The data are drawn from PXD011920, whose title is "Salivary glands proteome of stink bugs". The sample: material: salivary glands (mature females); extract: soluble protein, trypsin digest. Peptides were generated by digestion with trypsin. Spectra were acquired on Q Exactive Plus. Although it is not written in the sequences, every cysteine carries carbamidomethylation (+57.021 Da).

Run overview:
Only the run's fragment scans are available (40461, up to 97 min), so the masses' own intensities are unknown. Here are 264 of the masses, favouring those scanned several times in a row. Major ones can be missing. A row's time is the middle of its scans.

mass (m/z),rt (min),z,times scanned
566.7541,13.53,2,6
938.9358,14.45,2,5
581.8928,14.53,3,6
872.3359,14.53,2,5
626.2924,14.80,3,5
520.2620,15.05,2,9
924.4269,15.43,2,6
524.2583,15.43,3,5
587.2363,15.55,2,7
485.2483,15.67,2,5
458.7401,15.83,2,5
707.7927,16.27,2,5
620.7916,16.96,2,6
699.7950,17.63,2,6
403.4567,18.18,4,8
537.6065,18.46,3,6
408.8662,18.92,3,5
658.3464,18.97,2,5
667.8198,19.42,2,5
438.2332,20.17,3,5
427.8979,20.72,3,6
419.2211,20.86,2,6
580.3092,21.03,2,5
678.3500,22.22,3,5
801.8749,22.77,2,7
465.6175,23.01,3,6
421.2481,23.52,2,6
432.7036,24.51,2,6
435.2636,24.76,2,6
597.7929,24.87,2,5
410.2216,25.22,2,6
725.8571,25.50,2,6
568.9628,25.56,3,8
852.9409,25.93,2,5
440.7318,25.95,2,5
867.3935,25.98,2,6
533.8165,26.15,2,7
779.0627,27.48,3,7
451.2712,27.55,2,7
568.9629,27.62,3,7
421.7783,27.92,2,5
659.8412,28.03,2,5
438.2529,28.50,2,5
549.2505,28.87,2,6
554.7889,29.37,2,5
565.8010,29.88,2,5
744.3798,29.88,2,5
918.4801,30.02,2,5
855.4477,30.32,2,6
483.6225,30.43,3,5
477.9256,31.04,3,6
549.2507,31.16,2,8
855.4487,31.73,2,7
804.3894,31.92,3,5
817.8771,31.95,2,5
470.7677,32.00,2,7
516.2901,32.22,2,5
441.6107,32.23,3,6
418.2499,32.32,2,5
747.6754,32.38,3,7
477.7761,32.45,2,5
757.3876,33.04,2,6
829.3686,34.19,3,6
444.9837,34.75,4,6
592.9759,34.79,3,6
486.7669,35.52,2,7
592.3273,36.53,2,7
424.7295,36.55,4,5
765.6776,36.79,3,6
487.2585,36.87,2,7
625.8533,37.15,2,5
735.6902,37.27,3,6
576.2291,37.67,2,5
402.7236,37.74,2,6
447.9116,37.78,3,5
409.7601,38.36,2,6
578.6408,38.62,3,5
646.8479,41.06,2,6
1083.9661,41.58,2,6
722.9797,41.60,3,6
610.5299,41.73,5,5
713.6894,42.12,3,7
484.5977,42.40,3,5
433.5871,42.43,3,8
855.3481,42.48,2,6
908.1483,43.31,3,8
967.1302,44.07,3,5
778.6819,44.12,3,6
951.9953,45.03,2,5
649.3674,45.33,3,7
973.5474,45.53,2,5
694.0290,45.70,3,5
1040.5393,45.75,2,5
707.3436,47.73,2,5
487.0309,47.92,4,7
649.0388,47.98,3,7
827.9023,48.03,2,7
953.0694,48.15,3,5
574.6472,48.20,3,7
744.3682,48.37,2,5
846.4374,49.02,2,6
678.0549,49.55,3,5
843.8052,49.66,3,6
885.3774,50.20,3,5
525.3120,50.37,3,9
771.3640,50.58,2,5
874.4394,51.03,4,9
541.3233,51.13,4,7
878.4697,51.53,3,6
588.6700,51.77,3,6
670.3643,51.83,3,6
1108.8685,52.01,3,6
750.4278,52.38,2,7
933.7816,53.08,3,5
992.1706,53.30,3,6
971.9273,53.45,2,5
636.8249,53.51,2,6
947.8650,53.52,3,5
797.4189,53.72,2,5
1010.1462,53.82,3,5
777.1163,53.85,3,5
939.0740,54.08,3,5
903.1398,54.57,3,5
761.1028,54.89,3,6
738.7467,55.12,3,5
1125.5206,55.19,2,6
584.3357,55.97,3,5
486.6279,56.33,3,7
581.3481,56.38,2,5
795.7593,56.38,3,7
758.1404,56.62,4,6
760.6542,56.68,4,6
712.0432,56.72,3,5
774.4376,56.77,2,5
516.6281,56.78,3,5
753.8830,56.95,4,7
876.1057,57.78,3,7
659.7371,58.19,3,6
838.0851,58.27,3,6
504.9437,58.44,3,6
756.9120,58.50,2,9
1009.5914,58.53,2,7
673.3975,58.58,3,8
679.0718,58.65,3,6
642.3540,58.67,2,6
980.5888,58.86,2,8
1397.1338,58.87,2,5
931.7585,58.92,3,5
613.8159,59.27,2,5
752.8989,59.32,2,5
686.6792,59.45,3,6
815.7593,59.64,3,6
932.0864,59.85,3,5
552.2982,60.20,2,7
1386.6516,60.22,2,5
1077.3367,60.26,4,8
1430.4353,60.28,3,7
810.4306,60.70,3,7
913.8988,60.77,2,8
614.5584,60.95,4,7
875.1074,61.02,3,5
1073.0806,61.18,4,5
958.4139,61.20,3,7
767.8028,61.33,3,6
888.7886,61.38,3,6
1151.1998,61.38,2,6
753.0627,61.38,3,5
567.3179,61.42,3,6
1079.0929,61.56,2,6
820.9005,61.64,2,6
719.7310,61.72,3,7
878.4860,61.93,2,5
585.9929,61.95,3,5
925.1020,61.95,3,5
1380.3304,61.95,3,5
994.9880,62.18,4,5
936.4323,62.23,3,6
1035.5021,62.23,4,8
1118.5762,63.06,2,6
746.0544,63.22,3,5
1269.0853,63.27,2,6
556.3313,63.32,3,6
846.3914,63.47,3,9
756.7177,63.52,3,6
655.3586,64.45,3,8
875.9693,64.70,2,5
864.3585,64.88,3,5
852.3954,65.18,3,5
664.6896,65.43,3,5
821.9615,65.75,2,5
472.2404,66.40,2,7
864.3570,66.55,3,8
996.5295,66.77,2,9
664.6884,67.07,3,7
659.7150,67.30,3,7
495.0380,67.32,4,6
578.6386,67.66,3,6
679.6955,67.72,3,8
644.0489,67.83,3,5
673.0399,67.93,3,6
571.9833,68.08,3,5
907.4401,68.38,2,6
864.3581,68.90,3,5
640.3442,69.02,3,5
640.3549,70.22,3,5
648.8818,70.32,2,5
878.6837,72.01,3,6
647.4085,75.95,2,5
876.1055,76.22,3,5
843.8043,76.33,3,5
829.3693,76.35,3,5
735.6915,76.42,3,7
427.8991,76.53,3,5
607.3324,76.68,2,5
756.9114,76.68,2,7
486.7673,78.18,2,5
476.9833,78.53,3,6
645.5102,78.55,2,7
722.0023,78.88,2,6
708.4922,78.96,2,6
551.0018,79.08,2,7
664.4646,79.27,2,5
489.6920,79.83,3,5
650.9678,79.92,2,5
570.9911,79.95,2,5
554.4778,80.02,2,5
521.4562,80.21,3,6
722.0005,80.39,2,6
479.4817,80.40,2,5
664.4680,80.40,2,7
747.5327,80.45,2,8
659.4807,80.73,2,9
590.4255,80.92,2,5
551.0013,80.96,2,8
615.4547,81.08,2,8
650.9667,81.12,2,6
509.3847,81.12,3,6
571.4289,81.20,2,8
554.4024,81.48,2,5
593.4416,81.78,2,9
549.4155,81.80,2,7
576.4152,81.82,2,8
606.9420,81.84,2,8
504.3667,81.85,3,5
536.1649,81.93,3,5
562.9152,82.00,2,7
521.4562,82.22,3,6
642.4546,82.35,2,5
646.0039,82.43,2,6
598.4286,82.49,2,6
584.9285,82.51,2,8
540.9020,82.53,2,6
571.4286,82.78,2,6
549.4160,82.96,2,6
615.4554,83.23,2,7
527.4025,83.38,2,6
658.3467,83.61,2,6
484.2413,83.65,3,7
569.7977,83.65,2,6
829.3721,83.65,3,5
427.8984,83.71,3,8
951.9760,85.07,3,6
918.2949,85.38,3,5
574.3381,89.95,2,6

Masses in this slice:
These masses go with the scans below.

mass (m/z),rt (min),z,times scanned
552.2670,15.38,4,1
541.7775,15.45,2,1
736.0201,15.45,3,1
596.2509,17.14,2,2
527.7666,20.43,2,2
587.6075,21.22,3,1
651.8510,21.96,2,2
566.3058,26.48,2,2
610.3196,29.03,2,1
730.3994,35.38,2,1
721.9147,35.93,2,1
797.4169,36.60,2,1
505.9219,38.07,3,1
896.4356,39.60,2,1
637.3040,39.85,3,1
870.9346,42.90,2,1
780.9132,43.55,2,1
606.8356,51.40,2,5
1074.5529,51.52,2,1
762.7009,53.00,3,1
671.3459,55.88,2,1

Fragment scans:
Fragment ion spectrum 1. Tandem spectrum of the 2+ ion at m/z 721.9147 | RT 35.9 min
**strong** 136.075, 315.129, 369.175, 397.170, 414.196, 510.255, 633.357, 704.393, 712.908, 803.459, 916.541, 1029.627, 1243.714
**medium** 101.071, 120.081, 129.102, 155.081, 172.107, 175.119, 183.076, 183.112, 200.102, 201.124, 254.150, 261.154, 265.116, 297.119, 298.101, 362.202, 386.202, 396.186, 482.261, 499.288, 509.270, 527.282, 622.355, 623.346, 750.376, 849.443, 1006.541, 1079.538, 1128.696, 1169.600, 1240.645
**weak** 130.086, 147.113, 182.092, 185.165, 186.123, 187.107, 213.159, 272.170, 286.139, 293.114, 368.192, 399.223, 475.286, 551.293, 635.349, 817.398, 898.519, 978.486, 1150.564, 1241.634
Best candidate: QADVIIVAGTLTNK - 0.80; QADVLIVAGTLTNK - 0.20
Mass alone cannot separate the I and L versions.
Marked peaks (best match): 101.07 -> a1; 129.10 -> y1-H2O; 130.09 -> y1-NH3; 147.11 -> y1; 172.11 -> a2; 182.09 -> b2-H2O; 183.08 -> b2-NH3; 185.17 -> internal-VI-CO; 200.10 -> b2; 213.16 -> internal-VI; 261.15 -> y2; 286.14 -> internal-ADV; 297.12 -> b3-H2O; 298.10 -> b3-NH3; 315.13 -> b3; 362.20 -> y3; 386.20 -> a4; 396.19 -> b4-H2O; 397.17 -> b4-NH3; 399.22 -> internal-ADVI; 414.20 -> b4; 475.29 -> y4; 499.29 -> a5; 509.27 -> b5-H2O; 510.26 -> b5-NH3; 527.28 -> b5; 633.36 -> y6; 704.39 -> y7; 712.91 -> precursor-H2O++; 803.46 -> y8; 916.54 -> y9; 1029.63 -> y10; 1128.70 -> y11; 1243.71 -> y12

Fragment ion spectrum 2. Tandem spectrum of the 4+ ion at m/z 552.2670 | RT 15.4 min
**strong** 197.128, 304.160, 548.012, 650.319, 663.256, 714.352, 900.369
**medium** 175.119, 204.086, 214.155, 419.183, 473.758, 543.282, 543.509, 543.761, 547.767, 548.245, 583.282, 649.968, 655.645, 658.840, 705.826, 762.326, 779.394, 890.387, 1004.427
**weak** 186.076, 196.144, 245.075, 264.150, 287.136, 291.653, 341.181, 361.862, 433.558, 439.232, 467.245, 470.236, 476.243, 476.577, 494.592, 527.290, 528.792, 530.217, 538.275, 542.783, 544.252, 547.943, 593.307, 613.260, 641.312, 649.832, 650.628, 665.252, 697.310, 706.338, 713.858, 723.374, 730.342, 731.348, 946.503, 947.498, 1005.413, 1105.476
Best candidate: QISDRPVPAHTNQVDEDER - 0.99
Marked peaks: 175.12 -> y1; 197.13 -> internal-PV; 214.16 -> a2; 245.08 -> internal-DE; 287.14 -> y2-NH3; 291.65 -> b5-H2O++; 304.16 -> y2; 419.18 -> y3; 473.76 -> b9-H2O++; 530.22 -> y4-H2O; 542.78 -> b10-NH3++; 547.77 -> precursor-H2O++++; 548.01 -> precursor-NH3++++; 583.28 -> b5-NH3; 593.31 -> b11-NH3++; 613.26 -> y10-NH3++; 649.83 -> b12-H2O++; 650.32 -> b12-NH3++; 655.65 -> y17+++; 658.84 -> b12++; 663.26 -> y5; 697.31 -> y12-NH3++; 705.83 -> y12++; 713.86 -> b13-H2O++; 714.35 -> b13-NH3++; 762.33 -> y6; 779.39 -> b7-NH3; 890.39 -> y7; 946.50 -> b9-H2O; 947.50 -> b9-NH3; 1004.43 -> y8; 1105.48 -> y9

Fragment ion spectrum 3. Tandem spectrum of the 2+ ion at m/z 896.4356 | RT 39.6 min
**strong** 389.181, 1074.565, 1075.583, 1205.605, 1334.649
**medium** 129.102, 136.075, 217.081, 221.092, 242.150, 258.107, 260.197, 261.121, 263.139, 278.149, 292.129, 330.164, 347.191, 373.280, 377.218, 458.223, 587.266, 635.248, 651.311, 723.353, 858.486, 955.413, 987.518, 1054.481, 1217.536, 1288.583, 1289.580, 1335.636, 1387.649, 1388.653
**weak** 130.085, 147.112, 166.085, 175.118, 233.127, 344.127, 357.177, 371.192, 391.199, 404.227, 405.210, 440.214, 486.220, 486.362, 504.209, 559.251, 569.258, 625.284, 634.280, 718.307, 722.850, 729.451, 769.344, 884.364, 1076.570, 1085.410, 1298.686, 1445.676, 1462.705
Best candidate: TDLQEMSEENELILK - 0.99
Marked peaks: 129.10 -> y1-H2O; 130.09 -> y1-NH3; 147.11 -> y1; 217.08 -> b2; 260.20 -> y2; 330.16 -> b3; 357.18 -> internal-DLQ; 371.19 -> internal-LQE; 373.28 -> y3; 440.21 -> b4-H2O; 458.22 -> b4; 486.22 -> internal-DLQE; 486.36 -> y4; 569.26 -> b5-H2O; 587.27 -> b5; 718.31 -> b6; 722.85 -> y12-H2O++; 729.45 -> y6; 858.49 -> y7; 1074.57 -> y9; 1205.61 -> y10; 1334.65 -> y11; 1445.68 -> y12-NH3; 1462.71 -> y12

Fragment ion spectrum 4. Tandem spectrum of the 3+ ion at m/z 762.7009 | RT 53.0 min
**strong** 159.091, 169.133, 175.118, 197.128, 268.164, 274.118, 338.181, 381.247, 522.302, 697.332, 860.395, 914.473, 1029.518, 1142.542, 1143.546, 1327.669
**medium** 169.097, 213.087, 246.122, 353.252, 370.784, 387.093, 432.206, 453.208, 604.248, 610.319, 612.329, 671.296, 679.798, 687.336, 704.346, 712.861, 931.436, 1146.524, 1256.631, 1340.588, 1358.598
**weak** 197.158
Best candidate: SWINSVAGLPDNTAYMIDYR - 0.99
Marked peaks: 159.09 -> imm. W; 175.12 -> y1; 213.09 -> internal-PD; 246.12 -> a2; 268.16 -> internal-GLP; 274.12 -> b2; 338.18 -> y2; 453.21 -> y3; 671.30 -> y11-NH3++; 679.80 -> y11++; 697.33 -> y5; 860.40 -> y6; 931.44 -> y7; 1143.55 -> precursor++; 1146.52 -> y9; 1340.59 -> y11-H2O; 1358.60 -> y11

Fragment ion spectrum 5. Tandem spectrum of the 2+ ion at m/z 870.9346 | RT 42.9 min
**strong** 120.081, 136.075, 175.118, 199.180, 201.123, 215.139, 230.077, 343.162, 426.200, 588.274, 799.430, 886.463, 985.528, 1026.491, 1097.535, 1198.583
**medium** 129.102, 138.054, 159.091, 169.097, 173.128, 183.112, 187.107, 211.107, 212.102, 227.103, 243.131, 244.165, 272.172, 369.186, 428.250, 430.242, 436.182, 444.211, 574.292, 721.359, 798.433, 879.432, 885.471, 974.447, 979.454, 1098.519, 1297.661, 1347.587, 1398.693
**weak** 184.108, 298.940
Best candidate: NDITVTAFSAFGSPGTR - 0.99
Marked peaks: 120.08 -> imm. F; 173.13 -> internal-TV-CO; 175.12 -> y1; 183.11 -> internal-TV-H2O; 201.12 -> internal-TV; 215.14 -> internal-IT; 230.08 -> b2; 343.16 -> b3; 426.20 -> b4-H2O; 430.24 -> y4; 444.21 -> b4; 574.29 -> y6; 721.36 -> y7; 879.43 -> y9; 1026.49 -> y10; 1097.54 -> y11; 1198.58 -> y12; 1297.66 -> y13; 1398.69 -> y14

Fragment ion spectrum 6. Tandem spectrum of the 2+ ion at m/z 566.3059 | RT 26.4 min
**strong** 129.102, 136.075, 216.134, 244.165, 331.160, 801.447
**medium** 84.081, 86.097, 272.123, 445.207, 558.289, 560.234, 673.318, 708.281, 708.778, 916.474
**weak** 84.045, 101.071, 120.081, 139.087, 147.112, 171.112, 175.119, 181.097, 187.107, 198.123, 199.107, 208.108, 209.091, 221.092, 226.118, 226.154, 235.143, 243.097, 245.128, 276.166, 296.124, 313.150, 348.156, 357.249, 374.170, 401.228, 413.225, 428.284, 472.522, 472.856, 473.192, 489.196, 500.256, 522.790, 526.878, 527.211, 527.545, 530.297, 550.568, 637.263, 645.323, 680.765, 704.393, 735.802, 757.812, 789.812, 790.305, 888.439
Best candidate: none found

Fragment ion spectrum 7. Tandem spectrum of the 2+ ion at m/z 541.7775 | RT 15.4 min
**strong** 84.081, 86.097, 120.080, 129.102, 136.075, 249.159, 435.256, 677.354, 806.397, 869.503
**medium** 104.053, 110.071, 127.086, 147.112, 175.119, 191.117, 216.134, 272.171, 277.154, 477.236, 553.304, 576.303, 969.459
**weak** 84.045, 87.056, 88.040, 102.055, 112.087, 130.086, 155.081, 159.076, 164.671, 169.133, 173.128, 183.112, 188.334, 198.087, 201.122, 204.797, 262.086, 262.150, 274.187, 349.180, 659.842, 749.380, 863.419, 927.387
Best candidate: LYETVQSSR - 0.99
Marked peaks: 84.05 -> imm. E-H2O; 86.10 -> imm. L/I; 102.06 -> imm. E; 112.09 -> imm. R-NH3; 136.08 -> imm. Y; 173.13 -> internal-TV-CO; 175.12 -> y1; 183.11 -> internal-TV-H2O; 201.12 -> internal-TV; 249.16 -> a2; 262.15 -> y2; 277.15 -> b2; 349.18 -> y3; 477.24 -> y4; 576.30 -> y5; 677.35 -> y6; 806.40 -> y7; 969.46 -> y8

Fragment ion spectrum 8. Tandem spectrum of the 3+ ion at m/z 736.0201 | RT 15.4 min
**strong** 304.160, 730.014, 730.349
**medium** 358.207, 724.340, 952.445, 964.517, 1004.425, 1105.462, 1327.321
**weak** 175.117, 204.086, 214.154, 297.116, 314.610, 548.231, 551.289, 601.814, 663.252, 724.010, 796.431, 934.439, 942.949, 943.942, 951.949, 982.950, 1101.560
Same neutral mass as scan 2, in a different charge state and at about the same time. Recurring here: scan 2's y1, y2, y5, y8 and y9.
Best candidate: QISDRPVPAHTNQVDEDER - 0.99
Marked peaks: 175.12 -> y1; 214.15 -> a2; 304.16 -> y2; 548.23 -> y4; 551.29 -> b10++; 601.81 -> b11++; 663.25 -> y5; 730.01 -> precursor-H2O+++; 730.35 -> precursor-NH3+++; 796.43 -> b7; 942.95 -> b17-H2O++; 951.95 -> b17++; 964.52 -> b9; 982.95 -> y17++; 1004.43 -> y8; 1101.56 -> b10; 1105.46 -> y9

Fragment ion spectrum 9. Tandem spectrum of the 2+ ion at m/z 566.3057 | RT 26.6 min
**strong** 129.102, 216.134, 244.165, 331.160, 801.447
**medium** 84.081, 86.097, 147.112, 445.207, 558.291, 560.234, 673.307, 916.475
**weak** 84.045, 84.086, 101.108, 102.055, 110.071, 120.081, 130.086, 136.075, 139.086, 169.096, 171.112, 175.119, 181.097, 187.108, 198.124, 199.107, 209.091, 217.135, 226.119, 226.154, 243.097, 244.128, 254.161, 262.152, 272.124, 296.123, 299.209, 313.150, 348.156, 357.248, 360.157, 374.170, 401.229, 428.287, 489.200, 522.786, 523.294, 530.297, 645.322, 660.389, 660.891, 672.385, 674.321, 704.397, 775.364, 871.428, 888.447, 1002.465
Best candidate: not identified

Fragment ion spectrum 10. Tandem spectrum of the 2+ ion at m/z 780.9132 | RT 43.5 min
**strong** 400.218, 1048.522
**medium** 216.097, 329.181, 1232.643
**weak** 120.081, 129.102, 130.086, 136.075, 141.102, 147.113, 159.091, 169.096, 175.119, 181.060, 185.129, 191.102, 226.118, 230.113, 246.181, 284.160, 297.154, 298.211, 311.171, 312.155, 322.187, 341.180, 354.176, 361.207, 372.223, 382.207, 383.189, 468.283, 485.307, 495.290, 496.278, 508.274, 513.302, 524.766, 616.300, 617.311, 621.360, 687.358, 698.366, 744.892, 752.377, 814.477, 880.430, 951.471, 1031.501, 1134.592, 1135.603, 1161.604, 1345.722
Best candidate: SQIAIPAQGMIEFR - 0.80; SQIALPAQGMIEFR - 0.20
Mass alone cannot separate the I and L versions.
Marked peaks (best match): 120.08 -> imm. F; 141.10 -> internal-PA-CO; 169.10 -> internal-PA; 175.12 -> y1; 185.13 -> internal-IA; 216.10 -> b2; 297.15 -> internal-PAQ; 298.21 -> internal-IAI; 311.17 -> b3-H2O; 312.16 -> b3-NH3; 322.19 -> y2; 329.18 -> b3; 354.18 -> internal-PAQG; 372.22 -> a4; 382.21 -> b4-H2O; 383.19 -> b4-NH3; 400.22 -> b4; 485.31 -> a5; 495.29 -> b5-H2O; 496.28 -> b5-NH3; 513.30 -> b5; 524.77 -> y9++; 752.38 -> y6; 880.43 -> y7; 951.47 -> y8; 1031.50 -> y9-NH3; 1048.52 -> y9; 1161.60 -> y10; 1232.64 -> y11; 1345.72 -> y12

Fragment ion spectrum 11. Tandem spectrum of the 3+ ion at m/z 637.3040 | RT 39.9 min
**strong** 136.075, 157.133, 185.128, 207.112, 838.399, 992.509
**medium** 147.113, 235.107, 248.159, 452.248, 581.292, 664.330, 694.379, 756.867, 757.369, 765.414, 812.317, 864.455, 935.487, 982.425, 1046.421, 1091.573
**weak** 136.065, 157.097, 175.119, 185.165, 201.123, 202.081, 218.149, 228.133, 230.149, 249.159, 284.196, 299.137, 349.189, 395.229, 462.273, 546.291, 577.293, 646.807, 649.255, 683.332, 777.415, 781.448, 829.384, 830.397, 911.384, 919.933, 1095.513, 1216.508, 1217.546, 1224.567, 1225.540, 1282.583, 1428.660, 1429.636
Best candidate: AYYFDRDDVALEGFTK - 0.99
Marked peaks: 136.08 -> imm. Y; 147.11 -> y1; 157.13 -> internal-AL-CO; 185.13 -> internal-AL; 207.11 -> a2; 230.15 -> y2-H2O; 235.11 -> b2; 248.16 -> y2; 284.20 -> internal-VAL; 395.23 -> y3; 452.25 -> y4; 581.29 -> y5; 683.33 -> y12++; 694.38 -> y6; 756.87 -> y13++; 757.37 -> y13++ 13C; 765.41 -> y7; 829.38 -> y14-H2O++; 838.40 -> y14++; 919.93 -> y15++; 1046.42 -> b8

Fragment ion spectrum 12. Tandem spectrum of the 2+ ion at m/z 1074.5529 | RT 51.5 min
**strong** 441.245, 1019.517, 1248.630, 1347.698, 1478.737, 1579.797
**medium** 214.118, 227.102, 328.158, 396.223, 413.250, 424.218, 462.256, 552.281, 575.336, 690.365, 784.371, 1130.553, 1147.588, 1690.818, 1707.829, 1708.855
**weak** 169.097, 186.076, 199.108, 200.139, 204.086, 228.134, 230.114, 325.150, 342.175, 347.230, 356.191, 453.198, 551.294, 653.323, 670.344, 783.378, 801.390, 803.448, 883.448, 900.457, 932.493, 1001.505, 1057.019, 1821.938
Best candidate: GGINLNSM(ox)VPQSELDTDLVK isolated at M+2 - 0.85
Marked peaks: 200.14 -> a3; 228.13 -> b3; 325.15 -> b4-NH3; 342.18 -> b4; 551.29 -> b6-H2O; 552.28 -> b6-NH3; 575.34 -> y5; 690.37 -> y6; 803.45 -> y7; 932.49 -> y8; 1001.51 -> y9-H2O; 1019.52 -> y9; 1130.55 -> y10-NH3; 1147.59 -> y10

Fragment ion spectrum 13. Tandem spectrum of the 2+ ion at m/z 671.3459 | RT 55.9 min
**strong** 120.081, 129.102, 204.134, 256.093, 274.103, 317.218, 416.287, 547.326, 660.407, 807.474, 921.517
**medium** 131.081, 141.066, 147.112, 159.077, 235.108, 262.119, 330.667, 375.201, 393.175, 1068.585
Best candidate: ASDFNFLMVLGK - 0.99
Marked peaks: 120.08 -> imm. F; 129.10 -> y1-H2O; 131.08 -> a2; 141.07 -> b2-H2O; 147.11 -> y1; 159.08 -> b2; 204.13 -> y2; 256.09 -> b3-H2O; 262.12 -> internal-FN; 274.10 -> b3; 317.22 -> y3; 375.20 -> internal-NFL; 416.29 -> y4; 547.33 -> y5; 660.41 -> y6; 807.47 -> y7; 921.52 -> y8; 1068.59 -> y9

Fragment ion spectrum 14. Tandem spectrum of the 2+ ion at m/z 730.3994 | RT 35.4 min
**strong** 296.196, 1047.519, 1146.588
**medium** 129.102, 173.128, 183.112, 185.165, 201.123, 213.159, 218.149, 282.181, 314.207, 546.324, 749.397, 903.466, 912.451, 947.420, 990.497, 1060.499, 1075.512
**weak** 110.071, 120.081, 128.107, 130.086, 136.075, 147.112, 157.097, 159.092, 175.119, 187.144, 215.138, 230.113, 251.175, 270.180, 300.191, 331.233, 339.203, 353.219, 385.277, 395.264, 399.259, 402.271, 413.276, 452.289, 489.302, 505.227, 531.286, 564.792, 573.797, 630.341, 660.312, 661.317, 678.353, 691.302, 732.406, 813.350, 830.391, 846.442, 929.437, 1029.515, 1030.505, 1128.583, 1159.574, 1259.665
Best candidate: VTIVGSGNWGSAIAK - 0.99
Marked peaks: 129.10 -> y1-H2O; 130.09 -> y1-NH3; 147.11 -> y1; 157.10 -> internal-VG; 159.09 -> imm. W; 173.13 -> a2; 183.11 -> b2-H2O; 185.17 -> internal-IV-CO; 187.14 -> internal-TI-CO; 201.12 -> b2; 213.16 -> internal-IV; 215.14 -> internal-TI; 218.15 -> y2; 270.18 -> internal-IVG; 296.20 -> b3-H2O; 314.21 -> b3; 331.23 -> y3; 385.28 -> a4; 395.26 -> b4-H2O; 402.27 -> y4; 413.28 -> b4; 452.29 -> b5-H2O; 489.30 -> y5; 546.32 -> y6; 564.79 -> y12-H2O++; 573.80 -> y12++; 630.34 -> y13++; 732.41 -> y7; 846.44 -> y8; 903.47 -> y9; 990.50 -> y10; 1029.52 -> y11-H2O; 1047.52 -> y11; 1128.58 -> y12-H2O; 1146.59 -> y12; 1259.67 -> y13

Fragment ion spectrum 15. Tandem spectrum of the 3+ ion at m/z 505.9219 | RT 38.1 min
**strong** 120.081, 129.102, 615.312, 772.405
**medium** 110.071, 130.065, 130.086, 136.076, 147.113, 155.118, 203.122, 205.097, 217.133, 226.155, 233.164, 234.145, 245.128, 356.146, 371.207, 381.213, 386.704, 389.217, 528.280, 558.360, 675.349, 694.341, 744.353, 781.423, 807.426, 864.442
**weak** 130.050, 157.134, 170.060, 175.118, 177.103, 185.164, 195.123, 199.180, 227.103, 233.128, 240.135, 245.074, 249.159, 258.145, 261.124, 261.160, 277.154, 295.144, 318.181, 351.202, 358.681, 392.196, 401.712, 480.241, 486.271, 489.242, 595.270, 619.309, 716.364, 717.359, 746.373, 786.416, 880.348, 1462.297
Best candidate: KPYPEEPFFFSK - 0.99
Marked peaks: 120.08 -> imm. F; 129.10 -> y1-H2O; 130.09 -> y1-NH3; 136.08 -> imm. Y; 147.11 -> y1; 217.13 -> internal-PF-CO; 226.16 -> b2; 227.10 -> internal-PE; 233.13 -> internal-PY-CO; 234.15 -> y2; 245.13 -> internal-PF; 261.12 -> internal-PY; 295.14 -> internal-FF; 356.15 -> internal-PEE; 371.21 -> b3-H2O; 381.21 -> y3; 386.70 -> y6++; 389.22 -> b3; 392.20 -> internal-PFF; 486.27 -> b4; 528.28 -> y4; 615.31 -> b5; 675.35 -> y5; 694.34 -> y11++; 716.36 -> a6; 744.35 -> b6; 772.41 -> y6

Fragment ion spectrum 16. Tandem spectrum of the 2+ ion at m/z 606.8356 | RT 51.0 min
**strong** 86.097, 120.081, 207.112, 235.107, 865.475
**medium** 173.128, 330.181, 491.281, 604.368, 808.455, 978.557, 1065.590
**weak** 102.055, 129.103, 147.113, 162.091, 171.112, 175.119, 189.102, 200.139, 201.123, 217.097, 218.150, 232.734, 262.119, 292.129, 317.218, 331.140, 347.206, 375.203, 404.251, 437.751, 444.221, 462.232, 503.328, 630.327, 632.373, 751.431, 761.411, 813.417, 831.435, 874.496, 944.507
Best candidate: FSIGGFISSVAK - 0.99
Marked peaks: 86.10 -> imm. L/I; 120.08 -> imm. F; 129.10 -> y1-H2O; 147.11 -> y1; 171.11 -> internal-IG; 200.14 -> y2-H2O; 201.12 -> y2-NH3; 207.11 -> a2; 217.10 -> b2-H2O; 218.15 -> y2; 235.11 -> b2; 262.12 -> internal-GGF; 317.22 -> y3; 330.18 -> b3-H2O; 375.20 -> internal-IGGF; 404.25 -> y4; 444.22 -> b5-H2O; 462.23 -> b5; 491.28 -> y5; 604.37 -> y6; 751.43 -> y7; 808.46 -> y8; 865.48 -> y9; 978.56 -> y10; 1065.59 -> y11

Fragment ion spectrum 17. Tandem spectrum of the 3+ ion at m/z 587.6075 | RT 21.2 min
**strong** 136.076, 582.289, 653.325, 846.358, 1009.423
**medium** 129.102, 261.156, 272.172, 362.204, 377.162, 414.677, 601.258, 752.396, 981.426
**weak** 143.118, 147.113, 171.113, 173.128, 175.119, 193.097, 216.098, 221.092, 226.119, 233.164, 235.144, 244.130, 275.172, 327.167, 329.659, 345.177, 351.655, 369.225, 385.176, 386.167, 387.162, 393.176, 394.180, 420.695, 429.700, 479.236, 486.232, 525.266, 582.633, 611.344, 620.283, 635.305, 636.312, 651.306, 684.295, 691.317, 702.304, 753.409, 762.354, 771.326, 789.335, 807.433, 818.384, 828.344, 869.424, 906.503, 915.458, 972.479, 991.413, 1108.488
Best candidate: RDDVDTSGYVAGYTNK - 0.99
Marked peaks: 129.10 -> y1-H2O; 136.08 -> imm. Y; 143.12 -> internal-VA-CO; 147.11 -> y1; 171.11 -> internal-VA; 193.10 -> internal-GY-CO; 216.10 -> internal-TN; 221.09 -> internal-GY; 244.13 -> y2-NH3; 261.16 -> y2; 327.17 -> y6++; 345.18 -> y3-NH3; 351.66 -> b6++; 362.20 -> y3; 386.17 -> b7-H2O++; 387.16 -> b3; 393.18 -> internal-AGYT; 414.68 -> b8-H2O++; 486.23 -> b4; 525.27 -> y4; 582.29 -> y5; 601.26 -> b5; 653.33 -> y6; 684.30 -> b6-H2O; 702.30 -> b6; 752.40 -> y7; 771.33 -> b7-H2O; 789.34 -> b7; 828.34 -> b8-H2O; 846.36 -> b8; 915.46 -> y8; 972.48 -> y9; 981.43 -> a9; 991.41 -> b9-H2O; 1009.42 -> b9; 1108.49 -> b10

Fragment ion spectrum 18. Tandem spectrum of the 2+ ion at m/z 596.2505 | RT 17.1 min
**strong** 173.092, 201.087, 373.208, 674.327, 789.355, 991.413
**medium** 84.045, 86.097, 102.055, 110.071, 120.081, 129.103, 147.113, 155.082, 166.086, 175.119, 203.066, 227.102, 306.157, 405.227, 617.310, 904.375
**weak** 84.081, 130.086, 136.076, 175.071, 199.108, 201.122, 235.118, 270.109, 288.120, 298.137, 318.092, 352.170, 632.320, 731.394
Best candidate: AESDDGPDVMR - 0.99
Marked peaks: 84.05 -> imm. E-H2O; 102.06 -> imm. E; 155.08 -> internal-GP; 173.09 -> a2; 175.07 -> internal-SD-CO; 175.12 -> y1; 201.09 -> b2; 203.07 -> internal-SD; 270.11 -> b3-H2O; 288.12 -> b3; 306.16 -> y2; 318.09 -> internal-SDD; 405.23 -> y3; 617.31 -> y5; 674.33 -> y6; 789.36 -> y7; 904.38 -> y8; 991.41 -> y9

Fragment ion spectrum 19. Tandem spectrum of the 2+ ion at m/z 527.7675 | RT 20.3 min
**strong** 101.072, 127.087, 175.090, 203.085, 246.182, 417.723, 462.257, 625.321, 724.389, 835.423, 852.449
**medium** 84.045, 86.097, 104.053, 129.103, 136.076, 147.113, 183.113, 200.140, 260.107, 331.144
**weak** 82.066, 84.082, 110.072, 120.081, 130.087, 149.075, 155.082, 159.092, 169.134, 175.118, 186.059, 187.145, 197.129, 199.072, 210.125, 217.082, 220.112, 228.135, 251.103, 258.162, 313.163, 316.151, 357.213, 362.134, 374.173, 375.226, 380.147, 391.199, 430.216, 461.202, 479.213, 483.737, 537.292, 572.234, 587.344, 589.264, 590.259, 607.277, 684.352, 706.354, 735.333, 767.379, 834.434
Best candidate: AMQVYSEVK - 0.99
Marked peaks: 84.05 -> imm. E-H2O; 84.08 -> imm. K-NH3; 101.07 -> imm. Q; 104.05 -> imm. M; 129.10 -> y1-H2O; 130.09 -> y1-NH3; 136.08 -> imm. Y; 147.11 -> y1; 175.09 -> a2; 199.07 -> internal-SE-H2O; 200.14 -> internal-QV-CO; 203.09 -> b2; 217.08 -> internal-SE; 228.14 -> internal-QV; 246.18 -> y2; 251.10 -> internal-YS; 260.11 -> internal-MQ; 313.16 -> y5++; 316.15 -> internal-SEV; 331.14 -> b3; 357.21 -> y3-H2O; 362.13 -> internal-YSE-H2O; 375.23 -> y3; 380.15 -> internal-YSE; 391.20 -> internal-QVY; 417.72 -> y7-H2O++; 430.22 -> b4; 462.26 -> y4; 479.21 -> internal-VYSE; 483.74 -> y8-NH3++; 625.32 -> y5; 724.39 -> y6; 834.43 -> y7-H2O; 835.42 -> y7-NH3; 852.45 -> y7

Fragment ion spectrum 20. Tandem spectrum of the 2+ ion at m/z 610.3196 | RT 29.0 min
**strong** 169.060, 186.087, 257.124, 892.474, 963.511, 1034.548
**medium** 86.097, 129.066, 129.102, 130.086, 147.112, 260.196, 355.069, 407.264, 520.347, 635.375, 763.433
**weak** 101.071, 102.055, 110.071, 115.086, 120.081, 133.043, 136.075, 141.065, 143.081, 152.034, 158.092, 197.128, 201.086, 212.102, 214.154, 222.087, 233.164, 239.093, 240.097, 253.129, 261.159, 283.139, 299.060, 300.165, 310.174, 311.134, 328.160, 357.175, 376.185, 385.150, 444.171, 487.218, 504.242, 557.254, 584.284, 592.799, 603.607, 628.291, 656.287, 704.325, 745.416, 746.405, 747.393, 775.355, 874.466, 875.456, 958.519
Best candidate: GQAAEQDLFIK - 0.99
Marked peaks: 86.10 -> imm. L/I; 101.07 -> imm. Q; 102.06 -> imm. E; 115.09 -> internal-AA-CO; 120.08 -> imm. F; 129.10 -> y1-H2O; 130.09 -> y1-NH3; 143.08 -> internal-AA; 147.11 -> y1; 158.09 -> a2; 169.06 -> b2-NH3; 186.09 -> b2; 201.09 -> internal-AE; 233.16 -> internal-LF-CO; 240.10 -> b3-NH3; 257.12 -> b3; 260.20 -> y2; 261.16 -> internal-LF; 300.17 -> a4; 311.13 -> b4-NH3; 328.16 -> b4; 357.18 -> internal-QDL; 376.19 -> internal-DLF; 407.26 -> y3; 444.17 -> internal-AEQD; 504.24 -> internal-QDLF; 520.35 -> y4; 635.38 -> y5; 745.42 -> y6-H2O; 746.41 -> y6-NH3; 763.43 -> y6; 874.47 -> y7-H2O; 875.46 -> y7-NH3; 892.47 -> y7; 963.51 -> y8; 1034.55 -> y9

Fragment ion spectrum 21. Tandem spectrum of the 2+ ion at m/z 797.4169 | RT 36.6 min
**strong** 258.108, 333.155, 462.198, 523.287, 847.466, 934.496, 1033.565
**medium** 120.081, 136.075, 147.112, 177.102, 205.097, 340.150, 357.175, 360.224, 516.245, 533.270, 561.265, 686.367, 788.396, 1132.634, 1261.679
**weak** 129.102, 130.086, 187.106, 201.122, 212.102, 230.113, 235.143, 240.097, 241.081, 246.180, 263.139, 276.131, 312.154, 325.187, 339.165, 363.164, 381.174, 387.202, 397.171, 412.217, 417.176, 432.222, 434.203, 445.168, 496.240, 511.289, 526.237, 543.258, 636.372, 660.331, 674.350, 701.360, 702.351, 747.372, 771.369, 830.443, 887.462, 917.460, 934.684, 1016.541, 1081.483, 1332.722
Best candidate: GFQEVVSPNIYNVK - 0.99
Marked peaks: 120.08 -> imm. F; 129.10 -> y1-H2O; 130.09 -> y1-NH3; 136.08 -> imm. Y; 147.11 -> y1; 177.10 -> a2; 187.11 -> internal-VS; 205.10 -> b2; 212.10 -> internal-PN; 230.11 -> internal-QE-CO; 240.10 -> internal-QE-H2O; 246.18 -> y2; 258.11 -> internal-QE; 325.19 -> internal-PNI; 333.16 -> b3; 339.17 -> internal-QEV-H2O; 357.18 -> internal-QEV; 360.22 -> y3; 412.22 -> internal-SPNI; 434.20 -> a4; 445.17 -> b4-NH3; 462.20 -> b4; 523.29 -> y4; 533.27 -> a5; 543.26 -> b5-H2O; 561.27 -> b5; 636.37 -> y5; 660.33 -> b6; 686.37 -> y12-H2O++; 701.36 -> internal-PNIYNV; 747.37 -> b7; 830.44 -> y7-NH3; 847.47 -> y7; 934.50 -> y8; 1016.54 -> y9-NH3; 1033.57 -> y9; 1132.63 -> y10; 1261.68 -> y11

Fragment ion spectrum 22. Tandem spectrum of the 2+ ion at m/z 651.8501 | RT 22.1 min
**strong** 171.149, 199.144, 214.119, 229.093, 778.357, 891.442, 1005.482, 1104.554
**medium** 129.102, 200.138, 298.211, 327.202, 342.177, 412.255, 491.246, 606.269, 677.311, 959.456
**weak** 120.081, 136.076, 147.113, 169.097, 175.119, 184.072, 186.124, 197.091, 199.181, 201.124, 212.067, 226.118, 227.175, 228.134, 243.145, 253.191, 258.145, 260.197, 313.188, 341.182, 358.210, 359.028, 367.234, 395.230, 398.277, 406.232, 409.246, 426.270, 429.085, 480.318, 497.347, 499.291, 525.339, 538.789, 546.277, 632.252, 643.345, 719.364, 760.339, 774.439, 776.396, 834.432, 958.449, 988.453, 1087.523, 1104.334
Best candidate: VVVNITADSQEK - 0.99
Marked peaks: 129.10 -> y1-H2O; 147.11 -> y1; 171.15 -> a2; 186.12 -> internal-VN-CO; 199.14 -> b2; 200.14 -> internal-NI-CO; 214.12 -> internal-VN; 228.13 -> internal-NI; 258.15 -> y2-H2O; 298.21 -> b3; 313.19 -> internal-VVN; 327.20 -> internal-VNI; 395.23 -> b4-NH3; 412.26 -> b4; 426.27 -> internal-VVNI; 491.25 -> y4; 497.35 -> a5; 525.34 -> b5; 606.27 -> y5; 677.31 -> y6; 778.36 -> y7; 891.44 -> y8; 988.45 -> y9-NH3; 1005.48 -> y9; 1087.52 -> y10-NH3; 1104.55 -> y10

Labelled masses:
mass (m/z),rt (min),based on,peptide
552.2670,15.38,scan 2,QISDRPVPAHTNQVDEDER
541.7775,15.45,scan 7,LYETVQSSR
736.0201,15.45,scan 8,QISDRPVPAHTNQVDEDER
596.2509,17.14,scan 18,AESDDGPDVMR
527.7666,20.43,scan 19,AMQVYSEVK
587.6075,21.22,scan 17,RDDVDTSGYVAGYTNK
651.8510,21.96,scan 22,VVVNITADSQEK
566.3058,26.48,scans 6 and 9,unassigned
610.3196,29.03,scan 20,GQAAEQDLFIK
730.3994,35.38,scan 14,VTIVGSGNWGSAIAK
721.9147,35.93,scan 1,QADVIIVAGTLTNK (I or L uncertain)
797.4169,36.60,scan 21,GFQEVVSPNIYNVK
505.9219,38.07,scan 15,KPYPEEPFFFSK
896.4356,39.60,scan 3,TDLQEMSEENELILK
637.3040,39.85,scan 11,AYYFDRDDVALEGFTK
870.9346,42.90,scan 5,NDITVTAFSAFGSPGTR
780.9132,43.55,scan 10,SQIAIPAQGMIEFR (I or L uncertain)
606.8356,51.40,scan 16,FSIGGFISSVAK
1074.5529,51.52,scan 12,GGINLNSM(ox)VPQSELDTDLVK isolated at M+2
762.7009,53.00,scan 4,SWINSVAGLPDNTAYMIDYR
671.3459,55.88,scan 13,ASDFNFLMVLGK